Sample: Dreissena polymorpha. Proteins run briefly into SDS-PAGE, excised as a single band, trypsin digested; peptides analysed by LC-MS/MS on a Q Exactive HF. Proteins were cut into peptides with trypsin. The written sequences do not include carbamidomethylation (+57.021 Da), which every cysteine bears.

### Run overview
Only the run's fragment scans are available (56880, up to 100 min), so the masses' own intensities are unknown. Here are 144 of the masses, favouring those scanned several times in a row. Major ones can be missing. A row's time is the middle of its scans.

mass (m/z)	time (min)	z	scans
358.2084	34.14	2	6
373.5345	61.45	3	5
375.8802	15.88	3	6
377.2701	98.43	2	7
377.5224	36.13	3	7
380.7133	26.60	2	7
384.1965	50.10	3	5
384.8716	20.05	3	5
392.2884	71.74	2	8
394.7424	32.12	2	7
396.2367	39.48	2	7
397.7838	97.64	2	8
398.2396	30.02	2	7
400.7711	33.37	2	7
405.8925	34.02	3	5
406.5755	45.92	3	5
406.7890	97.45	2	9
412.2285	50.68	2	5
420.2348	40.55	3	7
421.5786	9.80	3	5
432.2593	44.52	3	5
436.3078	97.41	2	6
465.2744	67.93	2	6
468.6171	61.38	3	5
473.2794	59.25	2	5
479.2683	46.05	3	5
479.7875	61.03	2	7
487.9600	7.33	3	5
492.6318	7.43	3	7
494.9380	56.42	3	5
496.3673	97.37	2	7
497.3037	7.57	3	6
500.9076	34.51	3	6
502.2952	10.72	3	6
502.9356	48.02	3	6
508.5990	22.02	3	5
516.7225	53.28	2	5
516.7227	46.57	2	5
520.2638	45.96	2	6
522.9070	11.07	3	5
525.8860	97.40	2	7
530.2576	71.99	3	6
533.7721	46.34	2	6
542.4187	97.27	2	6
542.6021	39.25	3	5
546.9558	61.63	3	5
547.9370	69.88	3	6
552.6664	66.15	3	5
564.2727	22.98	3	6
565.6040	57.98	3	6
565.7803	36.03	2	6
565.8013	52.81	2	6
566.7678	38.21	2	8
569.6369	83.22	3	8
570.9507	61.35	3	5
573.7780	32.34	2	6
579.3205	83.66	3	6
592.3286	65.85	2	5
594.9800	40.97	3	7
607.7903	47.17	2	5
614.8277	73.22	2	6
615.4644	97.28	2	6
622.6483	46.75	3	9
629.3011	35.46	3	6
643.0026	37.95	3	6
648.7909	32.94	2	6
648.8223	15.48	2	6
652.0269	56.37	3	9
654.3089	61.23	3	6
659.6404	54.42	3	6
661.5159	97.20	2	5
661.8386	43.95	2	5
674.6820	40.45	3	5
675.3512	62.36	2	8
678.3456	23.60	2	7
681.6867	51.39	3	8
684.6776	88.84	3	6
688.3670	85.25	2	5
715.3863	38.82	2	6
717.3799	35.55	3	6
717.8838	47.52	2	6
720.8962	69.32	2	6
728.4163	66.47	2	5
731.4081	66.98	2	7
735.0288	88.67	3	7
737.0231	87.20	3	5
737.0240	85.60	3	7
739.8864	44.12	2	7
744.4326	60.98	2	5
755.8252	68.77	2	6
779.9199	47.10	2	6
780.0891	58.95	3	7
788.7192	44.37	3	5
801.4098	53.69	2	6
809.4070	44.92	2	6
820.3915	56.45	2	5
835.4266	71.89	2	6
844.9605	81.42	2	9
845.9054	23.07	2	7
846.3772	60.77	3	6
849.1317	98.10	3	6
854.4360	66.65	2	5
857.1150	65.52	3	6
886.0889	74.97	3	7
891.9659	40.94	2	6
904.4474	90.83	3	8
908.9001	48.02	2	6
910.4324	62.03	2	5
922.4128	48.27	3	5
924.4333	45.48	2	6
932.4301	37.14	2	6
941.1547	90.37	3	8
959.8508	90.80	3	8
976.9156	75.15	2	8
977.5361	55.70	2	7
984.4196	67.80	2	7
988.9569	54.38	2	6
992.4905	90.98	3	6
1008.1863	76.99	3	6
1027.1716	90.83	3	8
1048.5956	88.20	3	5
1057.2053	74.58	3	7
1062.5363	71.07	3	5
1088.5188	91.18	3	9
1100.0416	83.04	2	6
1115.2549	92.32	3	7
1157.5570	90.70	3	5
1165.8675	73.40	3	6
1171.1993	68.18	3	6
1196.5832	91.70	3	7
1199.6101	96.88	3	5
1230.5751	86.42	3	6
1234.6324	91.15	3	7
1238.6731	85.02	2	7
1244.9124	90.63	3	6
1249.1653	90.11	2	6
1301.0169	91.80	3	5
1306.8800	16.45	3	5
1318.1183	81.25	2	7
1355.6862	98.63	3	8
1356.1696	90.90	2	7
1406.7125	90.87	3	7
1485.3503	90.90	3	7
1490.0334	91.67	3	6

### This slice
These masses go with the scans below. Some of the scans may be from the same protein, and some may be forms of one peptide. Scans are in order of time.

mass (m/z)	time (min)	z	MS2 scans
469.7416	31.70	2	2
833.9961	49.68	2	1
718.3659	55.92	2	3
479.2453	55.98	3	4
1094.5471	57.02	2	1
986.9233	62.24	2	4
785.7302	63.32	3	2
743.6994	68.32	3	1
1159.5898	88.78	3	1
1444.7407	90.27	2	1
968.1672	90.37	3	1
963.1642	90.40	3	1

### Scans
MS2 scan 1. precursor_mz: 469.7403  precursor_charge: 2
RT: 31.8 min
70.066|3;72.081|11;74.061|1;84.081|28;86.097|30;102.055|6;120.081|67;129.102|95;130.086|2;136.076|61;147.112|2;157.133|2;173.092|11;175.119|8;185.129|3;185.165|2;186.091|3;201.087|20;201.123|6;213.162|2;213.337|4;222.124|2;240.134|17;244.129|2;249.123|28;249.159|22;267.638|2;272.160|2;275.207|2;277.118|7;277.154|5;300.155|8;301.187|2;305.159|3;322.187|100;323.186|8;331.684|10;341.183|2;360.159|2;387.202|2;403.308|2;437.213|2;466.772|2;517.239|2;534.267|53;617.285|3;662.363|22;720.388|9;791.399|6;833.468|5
Candidates, best first:
* FEKPDFR | 99%
Source protein: Myosin motor domain-containing protein (DPMN_026642, A0A9D4RDQ0)
Annotation: 322.187 = y2, 120.081 = immonium F, 534.267 = y4, 249.123 = a2, 84.081 = immonium K-NH3, 662.363 = y5, 331.684 = y5²⁺, 175.119 = y1, 277.118 = b2, 102.055 = immonium E, 791.399 = y6, 305.159 = y2-NH3, 70.066 = immonium P, 617.285 = b5, 437.213 = y3, 267.638 = y4²⁺, 517.239 = y4-NH3, 387.202 = b3-H2O, 341.183 = internal KPD

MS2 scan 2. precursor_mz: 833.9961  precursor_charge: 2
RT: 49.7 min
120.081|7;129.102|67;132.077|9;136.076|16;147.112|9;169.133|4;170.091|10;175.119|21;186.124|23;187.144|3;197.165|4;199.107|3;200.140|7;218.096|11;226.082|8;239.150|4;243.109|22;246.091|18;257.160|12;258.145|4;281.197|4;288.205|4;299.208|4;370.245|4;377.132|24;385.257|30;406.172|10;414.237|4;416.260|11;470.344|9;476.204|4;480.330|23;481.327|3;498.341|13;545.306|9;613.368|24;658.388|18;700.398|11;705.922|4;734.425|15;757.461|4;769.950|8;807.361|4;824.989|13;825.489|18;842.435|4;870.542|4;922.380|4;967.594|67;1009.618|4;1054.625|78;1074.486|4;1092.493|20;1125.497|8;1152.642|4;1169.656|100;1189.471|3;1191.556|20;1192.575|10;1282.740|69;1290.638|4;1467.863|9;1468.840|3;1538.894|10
Candidates, best first:
* KAGKIDSPLVLEQLR | 99%
Source protein: Myosin motor domain-containing protein (DPMN_026642, A0A9D4RDQ0)
Annotation: 1169.656 = y10, 1054.625 = y9, 1282.740 = y11, 967.594 = y8, 385.257 = b4, 613.368 = b6, 480.330 = b5-H2O, 186.124 = internal GK, 175.119 = y1, 825.489 = precursor-NH3²⁺, 658.388 = y5, 734.425 = y13²⁺, 498.341 = b5, 824.989 = precursor-H2O²⁺, 257.160 = b3, 416.260 = y3, 700.398 = b7, 1538.894 = y14, 1467.863 = y13, 470.344 = a5, 545.306 = y4, 769.950 = y14²⁺, 200.140 = b2, 757.461 = y6, 370.245 = internal AGKI, 288.205 = y2, 414.237 = internal GKID, 870.542 = y7, 705.922 = y12²⁺, 299.208 = internal GKI, 239.150 = b3-H2O

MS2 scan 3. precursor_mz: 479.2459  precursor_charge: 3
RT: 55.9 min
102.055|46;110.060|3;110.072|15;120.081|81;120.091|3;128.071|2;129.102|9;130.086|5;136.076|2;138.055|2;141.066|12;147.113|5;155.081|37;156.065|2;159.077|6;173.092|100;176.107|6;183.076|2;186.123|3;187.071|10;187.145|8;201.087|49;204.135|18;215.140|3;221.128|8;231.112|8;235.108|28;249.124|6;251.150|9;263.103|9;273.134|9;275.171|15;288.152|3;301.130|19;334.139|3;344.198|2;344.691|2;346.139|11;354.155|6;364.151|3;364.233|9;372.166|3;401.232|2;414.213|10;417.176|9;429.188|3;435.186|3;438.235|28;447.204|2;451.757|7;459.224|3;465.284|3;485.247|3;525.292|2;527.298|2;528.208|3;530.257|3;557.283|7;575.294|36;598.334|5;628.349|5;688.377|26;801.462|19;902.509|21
Candidates, best first:
* AEADFTLIHYAGK | 99%
Source protein: Myosin motor domain-containing protein (DPMN_026642, A0A9D4RDQ0)
Annotation: 173.092 = a2, 120.081 = immonium F, 201.087 = b2, 102.055 = immonium E, 575.294 = y5, 438.235 = y4, 235.108 = internal YA, 688.377 = y6, 902.509 = y8, 801.462 = y7, 301.130 = internal HY, 204.135 = y2, 110.072 = immonium H, 275.171 = y3, 346.139 = internal DFT-H2O, 414.213 = internal IHY, 187.071 = internal AD, 251.150 = internal IH, 129.102 = y1-H2O, 364.233 = internal LIH, 273.134 = internal HY-CO, 263.103 = internal DF, 221.128 = internal FT-CO, 231.112 = internal FT-H2O, 187.145 = internal TL-CO, 451.757 = y8²⁺, 159.077 = internal AD-CO, 249.124 = internal FT, 147.113 = y1, 130.086 = y1-NH3, 429.188 = internal HYAG, 186.123 = y2-H2O, 215.140 = internal TL, 372.166 = internal HYA, 485.247 = internal IHYA, 435.186 = internal ADFT, 364.151 = internal DFT, 465.284 = internal TLIH, 288.152 = y5²⁺, 334.139 = internal ADF, 527.298 = internal LIHY, 525.292 = y9²⁺, 401.232 = y7²⁺, 136.076 = immonium Y, 183.076 = b2-H2O, 344.691 = y6²⁺

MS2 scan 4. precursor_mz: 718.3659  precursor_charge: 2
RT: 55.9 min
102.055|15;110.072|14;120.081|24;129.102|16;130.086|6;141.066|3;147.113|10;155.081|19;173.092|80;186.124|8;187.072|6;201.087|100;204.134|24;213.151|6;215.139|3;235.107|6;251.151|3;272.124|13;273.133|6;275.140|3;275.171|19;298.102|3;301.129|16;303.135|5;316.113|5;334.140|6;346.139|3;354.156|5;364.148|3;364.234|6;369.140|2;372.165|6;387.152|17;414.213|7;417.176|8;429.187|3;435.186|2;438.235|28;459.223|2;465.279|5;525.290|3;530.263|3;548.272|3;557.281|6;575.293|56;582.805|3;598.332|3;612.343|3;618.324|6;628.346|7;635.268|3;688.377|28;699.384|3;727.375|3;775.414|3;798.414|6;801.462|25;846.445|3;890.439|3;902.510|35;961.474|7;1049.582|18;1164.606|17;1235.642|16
The same neutral mass as scan 3, at another charge and at about the same time. Shared peaks include that scan's y2, y3, y4, y5, y6, y7, y8 and y9²⁺.
Candidates, best first:
* AEADFTLIHYAGK | 99%
Source protein: Myosin motor domain-containing protein (DPMN_026642, A0A9D4RDQ0)
Annotation: 201.087 = b2, 173.092 = a2, 575.293 = y5, 902.510 = y8, 438.235 = y4, 688.377 = y6, 801.462 = y7, 120.081 = immonium F, 204.134 = y2, 275.171 = y3, 1049.582 = y9, 1164.606 = y10, 387.152 = b4, 1235.642 = y11, 301.129 = internal HY, 129.102 = y1-H2O, 102.055 = immonium E, 110.072 = immonium H, 272.124 = b3, 147.113 = y1, 186.124 = y2-H2O, 414.213 = internal IHY, 372.165 = internal HYA, 618.324 = y11²⁺, 364.234 = internal LIH, 130.086 = y1-NH3, 334.140 = internal ADF, 235.107 = internal YA, 273.133 = internal HY-CO, 187.072 = internal AD, 465.279 = internal TLIH, 316.113 = internal EAD, 429.187 = internal HYAG, 525.290 = y9²⁺, 251.151 = internal IH, 215.139 = internal TL, 364.148 = internal DFT, 635.268 = b6, 346.139 = internal DFT-H2O, 298.102 = internal EAD-H2O, 582.805 = y10²⁺, 369.140 = b4-H2O, 435.186 = internal ADFT

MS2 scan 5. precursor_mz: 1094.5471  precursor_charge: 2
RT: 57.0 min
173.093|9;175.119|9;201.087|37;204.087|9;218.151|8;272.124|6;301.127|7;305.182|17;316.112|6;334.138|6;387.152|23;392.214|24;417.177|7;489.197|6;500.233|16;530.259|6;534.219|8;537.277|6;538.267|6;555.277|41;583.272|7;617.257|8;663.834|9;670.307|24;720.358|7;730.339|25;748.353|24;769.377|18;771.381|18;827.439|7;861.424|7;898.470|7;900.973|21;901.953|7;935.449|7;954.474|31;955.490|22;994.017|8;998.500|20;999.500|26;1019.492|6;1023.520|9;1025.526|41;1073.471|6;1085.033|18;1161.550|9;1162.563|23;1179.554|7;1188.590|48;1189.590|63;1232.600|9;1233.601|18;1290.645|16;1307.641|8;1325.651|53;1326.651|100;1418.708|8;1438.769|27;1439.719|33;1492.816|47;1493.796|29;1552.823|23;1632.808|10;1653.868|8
Candidates, best first:
* AEADFTLIHYAGKVDYSSAK isolated at M+2 | 99%
Source protein: Myosin motor domain-containing protein (DPMN_026642, A0A9D4RDQ0)
Annotation: 1326.651 = y12 13C, 1189.590 = y11 13C, 1325.651 = y12, 1188.590 = y11, 1025.526 = y10, 555.277 = y5, 201.087 = b2, 999.500 = b9 13C, 730.339 = b7-H2O, 748.353 = b7, 670.307 = y6, 392.214 = y4, 387.152 = b4, 998.500 = b9, 1233.601 = b11 13C, 769.377 = y7, 1085.033 = precursor-NH3²⁺, 305.182 = y3, 1161.550 = b10, 173.093 = a2, 1232.600 = b11, 534.219 = b5, 218.151 = y2, 617.257 = b6-H2O, 1307.641 = y12-H2O, 301.127 = internal HY, 720.358 = a7, 316.112 = internal EAD, 334.138 = internal ADF, 272.124 = b3

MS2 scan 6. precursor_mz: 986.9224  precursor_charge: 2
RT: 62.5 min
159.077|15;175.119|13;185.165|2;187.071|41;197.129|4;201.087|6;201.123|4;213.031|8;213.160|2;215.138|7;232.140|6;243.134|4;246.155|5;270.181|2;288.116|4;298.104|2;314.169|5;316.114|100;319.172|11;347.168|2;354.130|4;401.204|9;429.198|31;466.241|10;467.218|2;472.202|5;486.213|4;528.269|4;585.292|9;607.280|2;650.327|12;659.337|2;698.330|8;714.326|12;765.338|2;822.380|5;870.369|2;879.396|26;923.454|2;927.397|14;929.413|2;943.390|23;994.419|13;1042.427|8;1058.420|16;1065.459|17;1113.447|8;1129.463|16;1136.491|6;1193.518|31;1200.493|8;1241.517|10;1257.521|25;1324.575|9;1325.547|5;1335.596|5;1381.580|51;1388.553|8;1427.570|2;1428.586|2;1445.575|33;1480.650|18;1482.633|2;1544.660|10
Candidates, best first:
* DAEIVGMGAADGGDTM(ox)FGSR | 99%
Source protein: Myosin motor domain-containing protein (DPMN_026642, A0A9D4RDQ0)
Annotation: 316.114 = b3, 1381.580 = y15-CH4SO, 187.071 = b2, 1445.575 = y15, 429.198 = b4, 1193.518 = y13-CH4SO, 879.396 = y9-CH4SO, 1257.521 = y13, 943.390 = y9, 1480.650 = y16-CH4SO, 1065.459 = y11-CH4SO, 1129.463 = y11, 1058.420 = y10, 159.077 = a2, 994.419 = y10-CH4SO, 175.119 = y1, 650.327 = y6-CH4SO, 714.326 = y6, 319.172 = y3, 1241.517 = b14-H2O, 466.241 = y4, 1544.660 = y16, 585.292 = b6, 401.204 = a4, 1200.493 = y12, 1388.553 = y14, 215.138 = internal EI-CO, 1136.491 = y12-CH4SO, 201.087 = internal AE, 314.169 = internal AEI, 528.269 = b5, 243.134 = internal EI, 288.116 = a3, 929.413 = y19²⁺, 213.160 = internal IV, 270.181 = internal IVG, 298.104 = b3-H2O, 185.165 = internal IV-CO, 1427.570 = y15-H2O

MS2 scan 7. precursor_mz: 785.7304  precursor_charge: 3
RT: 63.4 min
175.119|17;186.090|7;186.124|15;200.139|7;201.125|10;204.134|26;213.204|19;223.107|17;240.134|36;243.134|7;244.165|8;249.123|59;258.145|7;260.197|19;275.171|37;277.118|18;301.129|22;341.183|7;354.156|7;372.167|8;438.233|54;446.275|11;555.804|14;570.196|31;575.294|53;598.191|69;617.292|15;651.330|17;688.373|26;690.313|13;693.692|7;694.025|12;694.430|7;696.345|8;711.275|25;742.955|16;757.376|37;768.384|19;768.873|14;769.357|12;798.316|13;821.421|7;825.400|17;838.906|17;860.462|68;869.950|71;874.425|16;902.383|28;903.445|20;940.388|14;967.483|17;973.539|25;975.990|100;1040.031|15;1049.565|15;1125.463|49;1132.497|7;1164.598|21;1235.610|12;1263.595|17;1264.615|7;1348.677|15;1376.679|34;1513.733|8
Relative to scan 4, the neutral mass is about 919.45 Da heavier. Recurring here: that scan's y2, y3, y4, y5, y6, y9 and y10.
Candidates, best first:
* FEKPDFRAEADFTLIHYAGK | 99%
Source protein: Myosin motor domain-containing protein (DPMN_026642, A0A9D4RDQ0)
Annotation: 975.990 = y17²⁺, 869.950 = y15²⁺, 249.123 = a2, 438.233 = y4, 575.294 = y5, 275.171 = y3, 688.373 = y6, 204.134 = y2, 301.129 = internal HY, 1164.598 = y10, 903.445 = b7-NH3, 277.118 = b2, 967.483 = y17-NH3²⁺, 825.400 = b14-H2O²⁺, 186.124 = y2-H2O, 1049.565 = y9, 617.292 = b5, 1040.031 = y18²⁺, 694.025 = y18³⁺ 13C, 769.357 = b13-NH3²⁺, 372.167 = internal HYA, 341.183 = internal KPD, 258.145 = y3-NH3, 693.692 = y18³⁺

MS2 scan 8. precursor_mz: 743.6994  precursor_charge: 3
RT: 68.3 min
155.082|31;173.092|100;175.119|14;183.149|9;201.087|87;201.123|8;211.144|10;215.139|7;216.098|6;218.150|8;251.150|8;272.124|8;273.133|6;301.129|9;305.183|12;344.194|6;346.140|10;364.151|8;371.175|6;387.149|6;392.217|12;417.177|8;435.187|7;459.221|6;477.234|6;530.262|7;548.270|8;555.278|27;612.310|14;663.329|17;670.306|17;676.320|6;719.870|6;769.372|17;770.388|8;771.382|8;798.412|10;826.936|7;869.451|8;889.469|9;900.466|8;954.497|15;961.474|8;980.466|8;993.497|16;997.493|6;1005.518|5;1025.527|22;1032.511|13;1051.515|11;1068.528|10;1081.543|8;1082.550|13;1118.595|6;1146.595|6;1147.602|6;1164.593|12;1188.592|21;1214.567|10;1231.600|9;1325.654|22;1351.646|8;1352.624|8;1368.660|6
Candidates, best first: unknown

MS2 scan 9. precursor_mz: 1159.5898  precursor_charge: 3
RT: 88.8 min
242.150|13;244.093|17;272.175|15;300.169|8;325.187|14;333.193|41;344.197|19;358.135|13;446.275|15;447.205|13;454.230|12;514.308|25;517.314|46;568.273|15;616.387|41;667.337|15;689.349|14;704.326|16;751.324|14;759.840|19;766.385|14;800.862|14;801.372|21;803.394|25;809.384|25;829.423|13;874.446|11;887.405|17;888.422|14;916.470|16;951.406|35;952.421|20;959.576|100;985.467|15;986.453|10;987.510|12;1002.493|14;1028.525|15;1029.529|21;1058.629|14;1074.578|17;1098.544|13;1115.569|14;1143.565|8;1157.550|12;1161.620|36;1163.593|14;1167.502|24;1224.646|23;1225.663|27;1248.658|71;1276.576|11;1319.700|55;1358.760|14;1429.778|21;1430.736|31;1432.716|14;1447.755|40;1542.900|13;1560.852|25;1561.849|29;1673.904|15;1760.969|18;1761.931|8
Candidates, best first:
* WLM(ox)KNM(ox)DPLNENVVSLLQASSDPFVVAIWK | 99%
Source protein: Myosin motor domain-containing protein (DPMN_026642, A0A9D4RDQ0)
Annotation: 959.576 = y8, 1248.658 = y11, 1319.700 = y12, 517.314 = y4, 616.387 = y5, 333.193 = y2, 1447.755 = y13, 1161.620 = y10, 951.406 = b7, 1430.736 = y13-NH3, 1561.849 = y14 13C, 1560.852 = y14, 809.384 = b13²⁺, 759.840 = b12²⁺, 344.197 = internal PFV, 1760.969 = y16, 887.405 = b7-CH4SO, 1074.578 = y9, 244.093 = internal NE, 568.273 = internal PLNEN, 272.175 = a2, 446.275 = y3, 1673.904 = y15, 667.337 = internal PLNENV, 800.862 = b13-NH3²⁺, 325.187 = internal PLN, 689.349 = b5, 751.324 = b12-NH3²⁺, 358.135 = internal NEN, 242.150 = internal LQ, 447.205 = b3, 454.230 = internal PLNE, 300.169 = b2

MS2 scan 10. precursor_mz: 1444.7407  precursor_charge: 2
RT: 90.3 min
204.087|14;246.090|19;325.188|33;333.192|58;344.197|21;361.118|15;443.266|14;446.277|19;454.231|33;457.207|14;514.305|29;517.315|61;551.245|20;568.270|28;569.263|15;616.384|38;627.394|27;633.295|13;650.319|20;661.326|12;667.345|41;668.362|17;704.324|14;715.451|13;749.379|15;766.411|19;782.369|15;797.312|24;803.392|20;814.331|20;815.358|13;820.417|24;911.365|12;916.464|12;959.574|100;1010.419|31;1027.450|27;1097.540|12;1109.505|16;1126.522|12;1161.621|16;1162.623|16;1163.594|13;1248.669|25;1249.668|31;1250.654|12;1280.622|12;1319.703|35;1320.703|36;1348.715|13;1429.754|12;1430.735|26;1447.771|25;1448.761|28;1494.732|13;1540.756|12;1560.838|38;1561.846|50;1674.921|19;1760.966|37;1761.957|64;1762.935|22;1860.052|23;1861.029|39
Candidates, best first:
* NMDPLNENVVSLLQASSDPFVVAIWK isolated at M+2 | 95%
Source protein: Myosin motor domain-containing protein (DPMN_026642, A0A9D4RDQ0)
Annotation: 959.574 = y8, 1761.957 = y16 13C, 517.315 = y4, 333.192 = y2, 1561.846 = y14 13C, 667.345 = internal PLNENV, 616.384 = y5, 1560.838 = y14, 1760.966 = y16, 1320.703 = y12 13C, 1319.703 = y12, 325.188 = internal PLN, 454.231 = internal PLNE, 1010.419 = b9-NH3, 1249.668 = y11 13C, 514.305 = internal PFVVA, 568.270 = internal PLNEN, 1027.450 = b9, 1430.735 = y13-NH3, 1447.771 = y13, 1248.669 = y11, 797.312 = b7-NH3, 1860.052 = y17, 344.197 = internal PFV, 446.277 = y3, 246.090 = b2, 1109.505 = b10-NH3, 1162.623 = y10 13C, 1161.621 = y10, 361.118 = b3, 457.207 = internal NENV, 443.266 = internal PFVV, 715.451 = y6, 1429.754 = y13-H2O, 1126.522 = b10, 911.365 = b8-NH3

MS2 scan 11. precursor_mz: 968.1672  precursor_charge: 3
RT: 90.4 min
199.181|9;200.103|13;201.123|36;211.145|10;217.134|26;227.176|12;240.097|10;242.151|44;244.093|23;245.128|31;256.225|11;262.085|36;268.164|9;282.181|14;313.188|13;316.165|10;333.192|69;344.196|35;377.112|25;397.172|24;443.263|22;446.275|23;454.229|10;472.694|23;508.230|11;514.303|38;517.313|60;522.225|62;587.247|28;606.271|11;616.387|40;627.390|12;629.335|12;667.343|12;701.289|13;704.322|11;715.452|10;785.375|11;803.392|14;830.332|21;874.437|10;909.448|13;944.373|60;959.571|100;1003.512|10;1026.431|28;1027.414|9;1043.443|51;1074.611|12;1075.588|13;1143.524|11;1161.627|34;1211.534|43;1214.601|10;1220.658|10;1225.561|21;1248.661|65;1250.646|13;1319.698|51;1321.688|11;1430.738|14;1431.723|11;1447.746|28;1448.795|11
Against scan 9, this peptide measures about 574.27 Da lighter. The peaks in common include scan 9's y3, y4, y5, y8, y10, y11, y12 and y13.
Candidates, best first:
* NM(ox)DPLNENVVSLLQASSDPFVVAIWK | 90%
Source protein: Myosin motor domain-containing protein (DPMN_026642, A0A9D4RDQ0)
Annotation: 959.571 = y8, 333.192 = y2, 1248.661 = y11, 944.373 = b8, 517.313 = y4, 1043.443 = b9, 1319.698 = y12, 242.151 = internal LQ, 1211.534 = b11-H2O, 616.387 = y5, 514.303 = internal PFVVA, 201.123 = internal SL, 262.085 = b2, 344.196 = internal PFV, 1161.627 = y10, 245.128 = internal PF, 1026.431 = b9-NH3, 587.247 = b5, 1447.746 = y13, 217.134 = internal PF-CO, 377.112 = b3, 244.093 = internal NE, 446.275 = y3, 443.263 = internal PFVV, 830.332 = b7, 1430.738 = y13-NH3, 701.289 = b6, 200.103 = internal QA, 313.188 = internal NVV, 627.390 = internal PFVVAI, 667.343 = internal PLNENV, 227.176 = internal LL, 454.229 = internal PLNE, 316.165 = y2-NH3, 211.145 = internal PL, 715.452 = y6, 199.181 = internal LL-CO

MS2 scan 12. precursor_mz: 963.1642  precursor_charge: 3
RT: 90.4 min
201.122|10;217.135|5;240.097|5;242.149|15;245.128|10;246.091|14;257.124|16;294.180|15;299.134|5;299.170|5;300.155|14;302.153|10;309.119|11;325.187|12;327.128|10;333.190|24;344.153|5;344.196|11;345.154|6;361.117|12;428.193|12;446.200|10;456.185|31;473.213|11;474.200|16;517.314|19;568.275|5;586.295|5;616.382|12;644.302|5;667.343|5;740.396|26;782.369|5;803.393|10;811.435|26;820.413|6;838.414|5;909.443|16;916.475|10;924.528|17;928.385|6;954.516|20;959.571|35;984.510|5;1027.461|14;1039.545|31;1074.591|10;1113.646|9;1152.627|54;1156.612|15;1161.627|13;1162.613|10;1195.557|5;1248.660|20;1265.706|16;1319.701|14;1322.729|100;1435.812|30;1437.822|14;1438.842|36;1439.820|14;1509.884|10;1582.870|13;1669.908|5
Candidates, best first:
* NMDPLNENVVSLLQASSDPFVVAIWK isolated at M+1 | 90%
Source protein: Myosin motor domain-containing protein (DPMN_026642, A0A9D4RDQ0)
Annotation: 959.571 = y8, 333.190 = y2, 1248.660 = y11, 517.314 = y4, 246.091 = b2, 1319.701 = y12, 1027.461 = b9, 1161.627 = y10, 361.117 = b3, 325.187 = internal PLN, 616.382 = y5, 344.196 = internal PFV, 1074.591 = y9, 928.385 = b8, 667.343 = internal PLNENV, 568.275 = internal PLNEN

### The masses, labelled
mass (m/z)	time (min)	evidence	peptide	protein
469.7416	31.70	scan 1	FEKPDFR	Myosin motor domain-containing protein (A0A9D4RDQ0)
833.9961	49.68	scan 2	KAGKIDSPLVLEQLR	Myosin motor domain-containing protein (A0A9D4RDQ0)
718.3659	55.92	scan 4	AEADFTLIHYAGK	Myosin motor domain-containing protein (A0A9D4RDQ0)
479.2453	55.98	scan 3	AEADFTLIHYAGK	Myosin motor domain-containing protein (A0A9D4RDQ0)
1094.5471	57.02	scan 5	AEADFTLIHYAGKVDYSSAK isolated at M+2	Myosin motor domain-containing protein (A0A9D4RDQ0)
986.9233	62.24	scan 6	DAEIVGMGAADGGDTM(ox)FGSR	Myosin motor domain-containing protein (A0A9D4RDQ0)
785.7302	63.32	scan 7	FEKPDFRAEADFTLIHYAGK	Myosin motor domain-containing protein (A0A9D4RDQ0)
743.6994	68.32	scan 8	not assigned	-
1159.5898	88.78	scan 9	WLM(ox)KNM(ox)DPLNENVVSLLQASSDPFVVAIWK	Myosin motor domain-containing protein (A0A9D4RDQ0)
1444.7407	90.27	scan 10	NMDPLNENVVSLLQASSDPFVVAIWK isolated at M+2	Myosin motor domain-containing protein (A0A9D4RDQ0)
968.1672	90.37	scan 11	NM(ox)DPLNENVVSLLQASSDPFVVAIWK	Myosin motor domain-containing protein (A0A9D4RDQ0)
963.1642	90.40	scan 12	NMDPLNENVVSLLQASSDPFVVAIWK isolated at M+1	Myosin motor domain-containing protein (A0A9D4RDQ0)

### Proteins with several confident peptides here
- Scans 1, 2, 3, 4, 5, 6, 7, 9, 10, 11 and 12: 8 peptides of Myosin motor domain-containing protein (DPMN_026642, A0A9D4RDQ0). These scans cover residues 461-537 and 579-593 of its 1856 residues.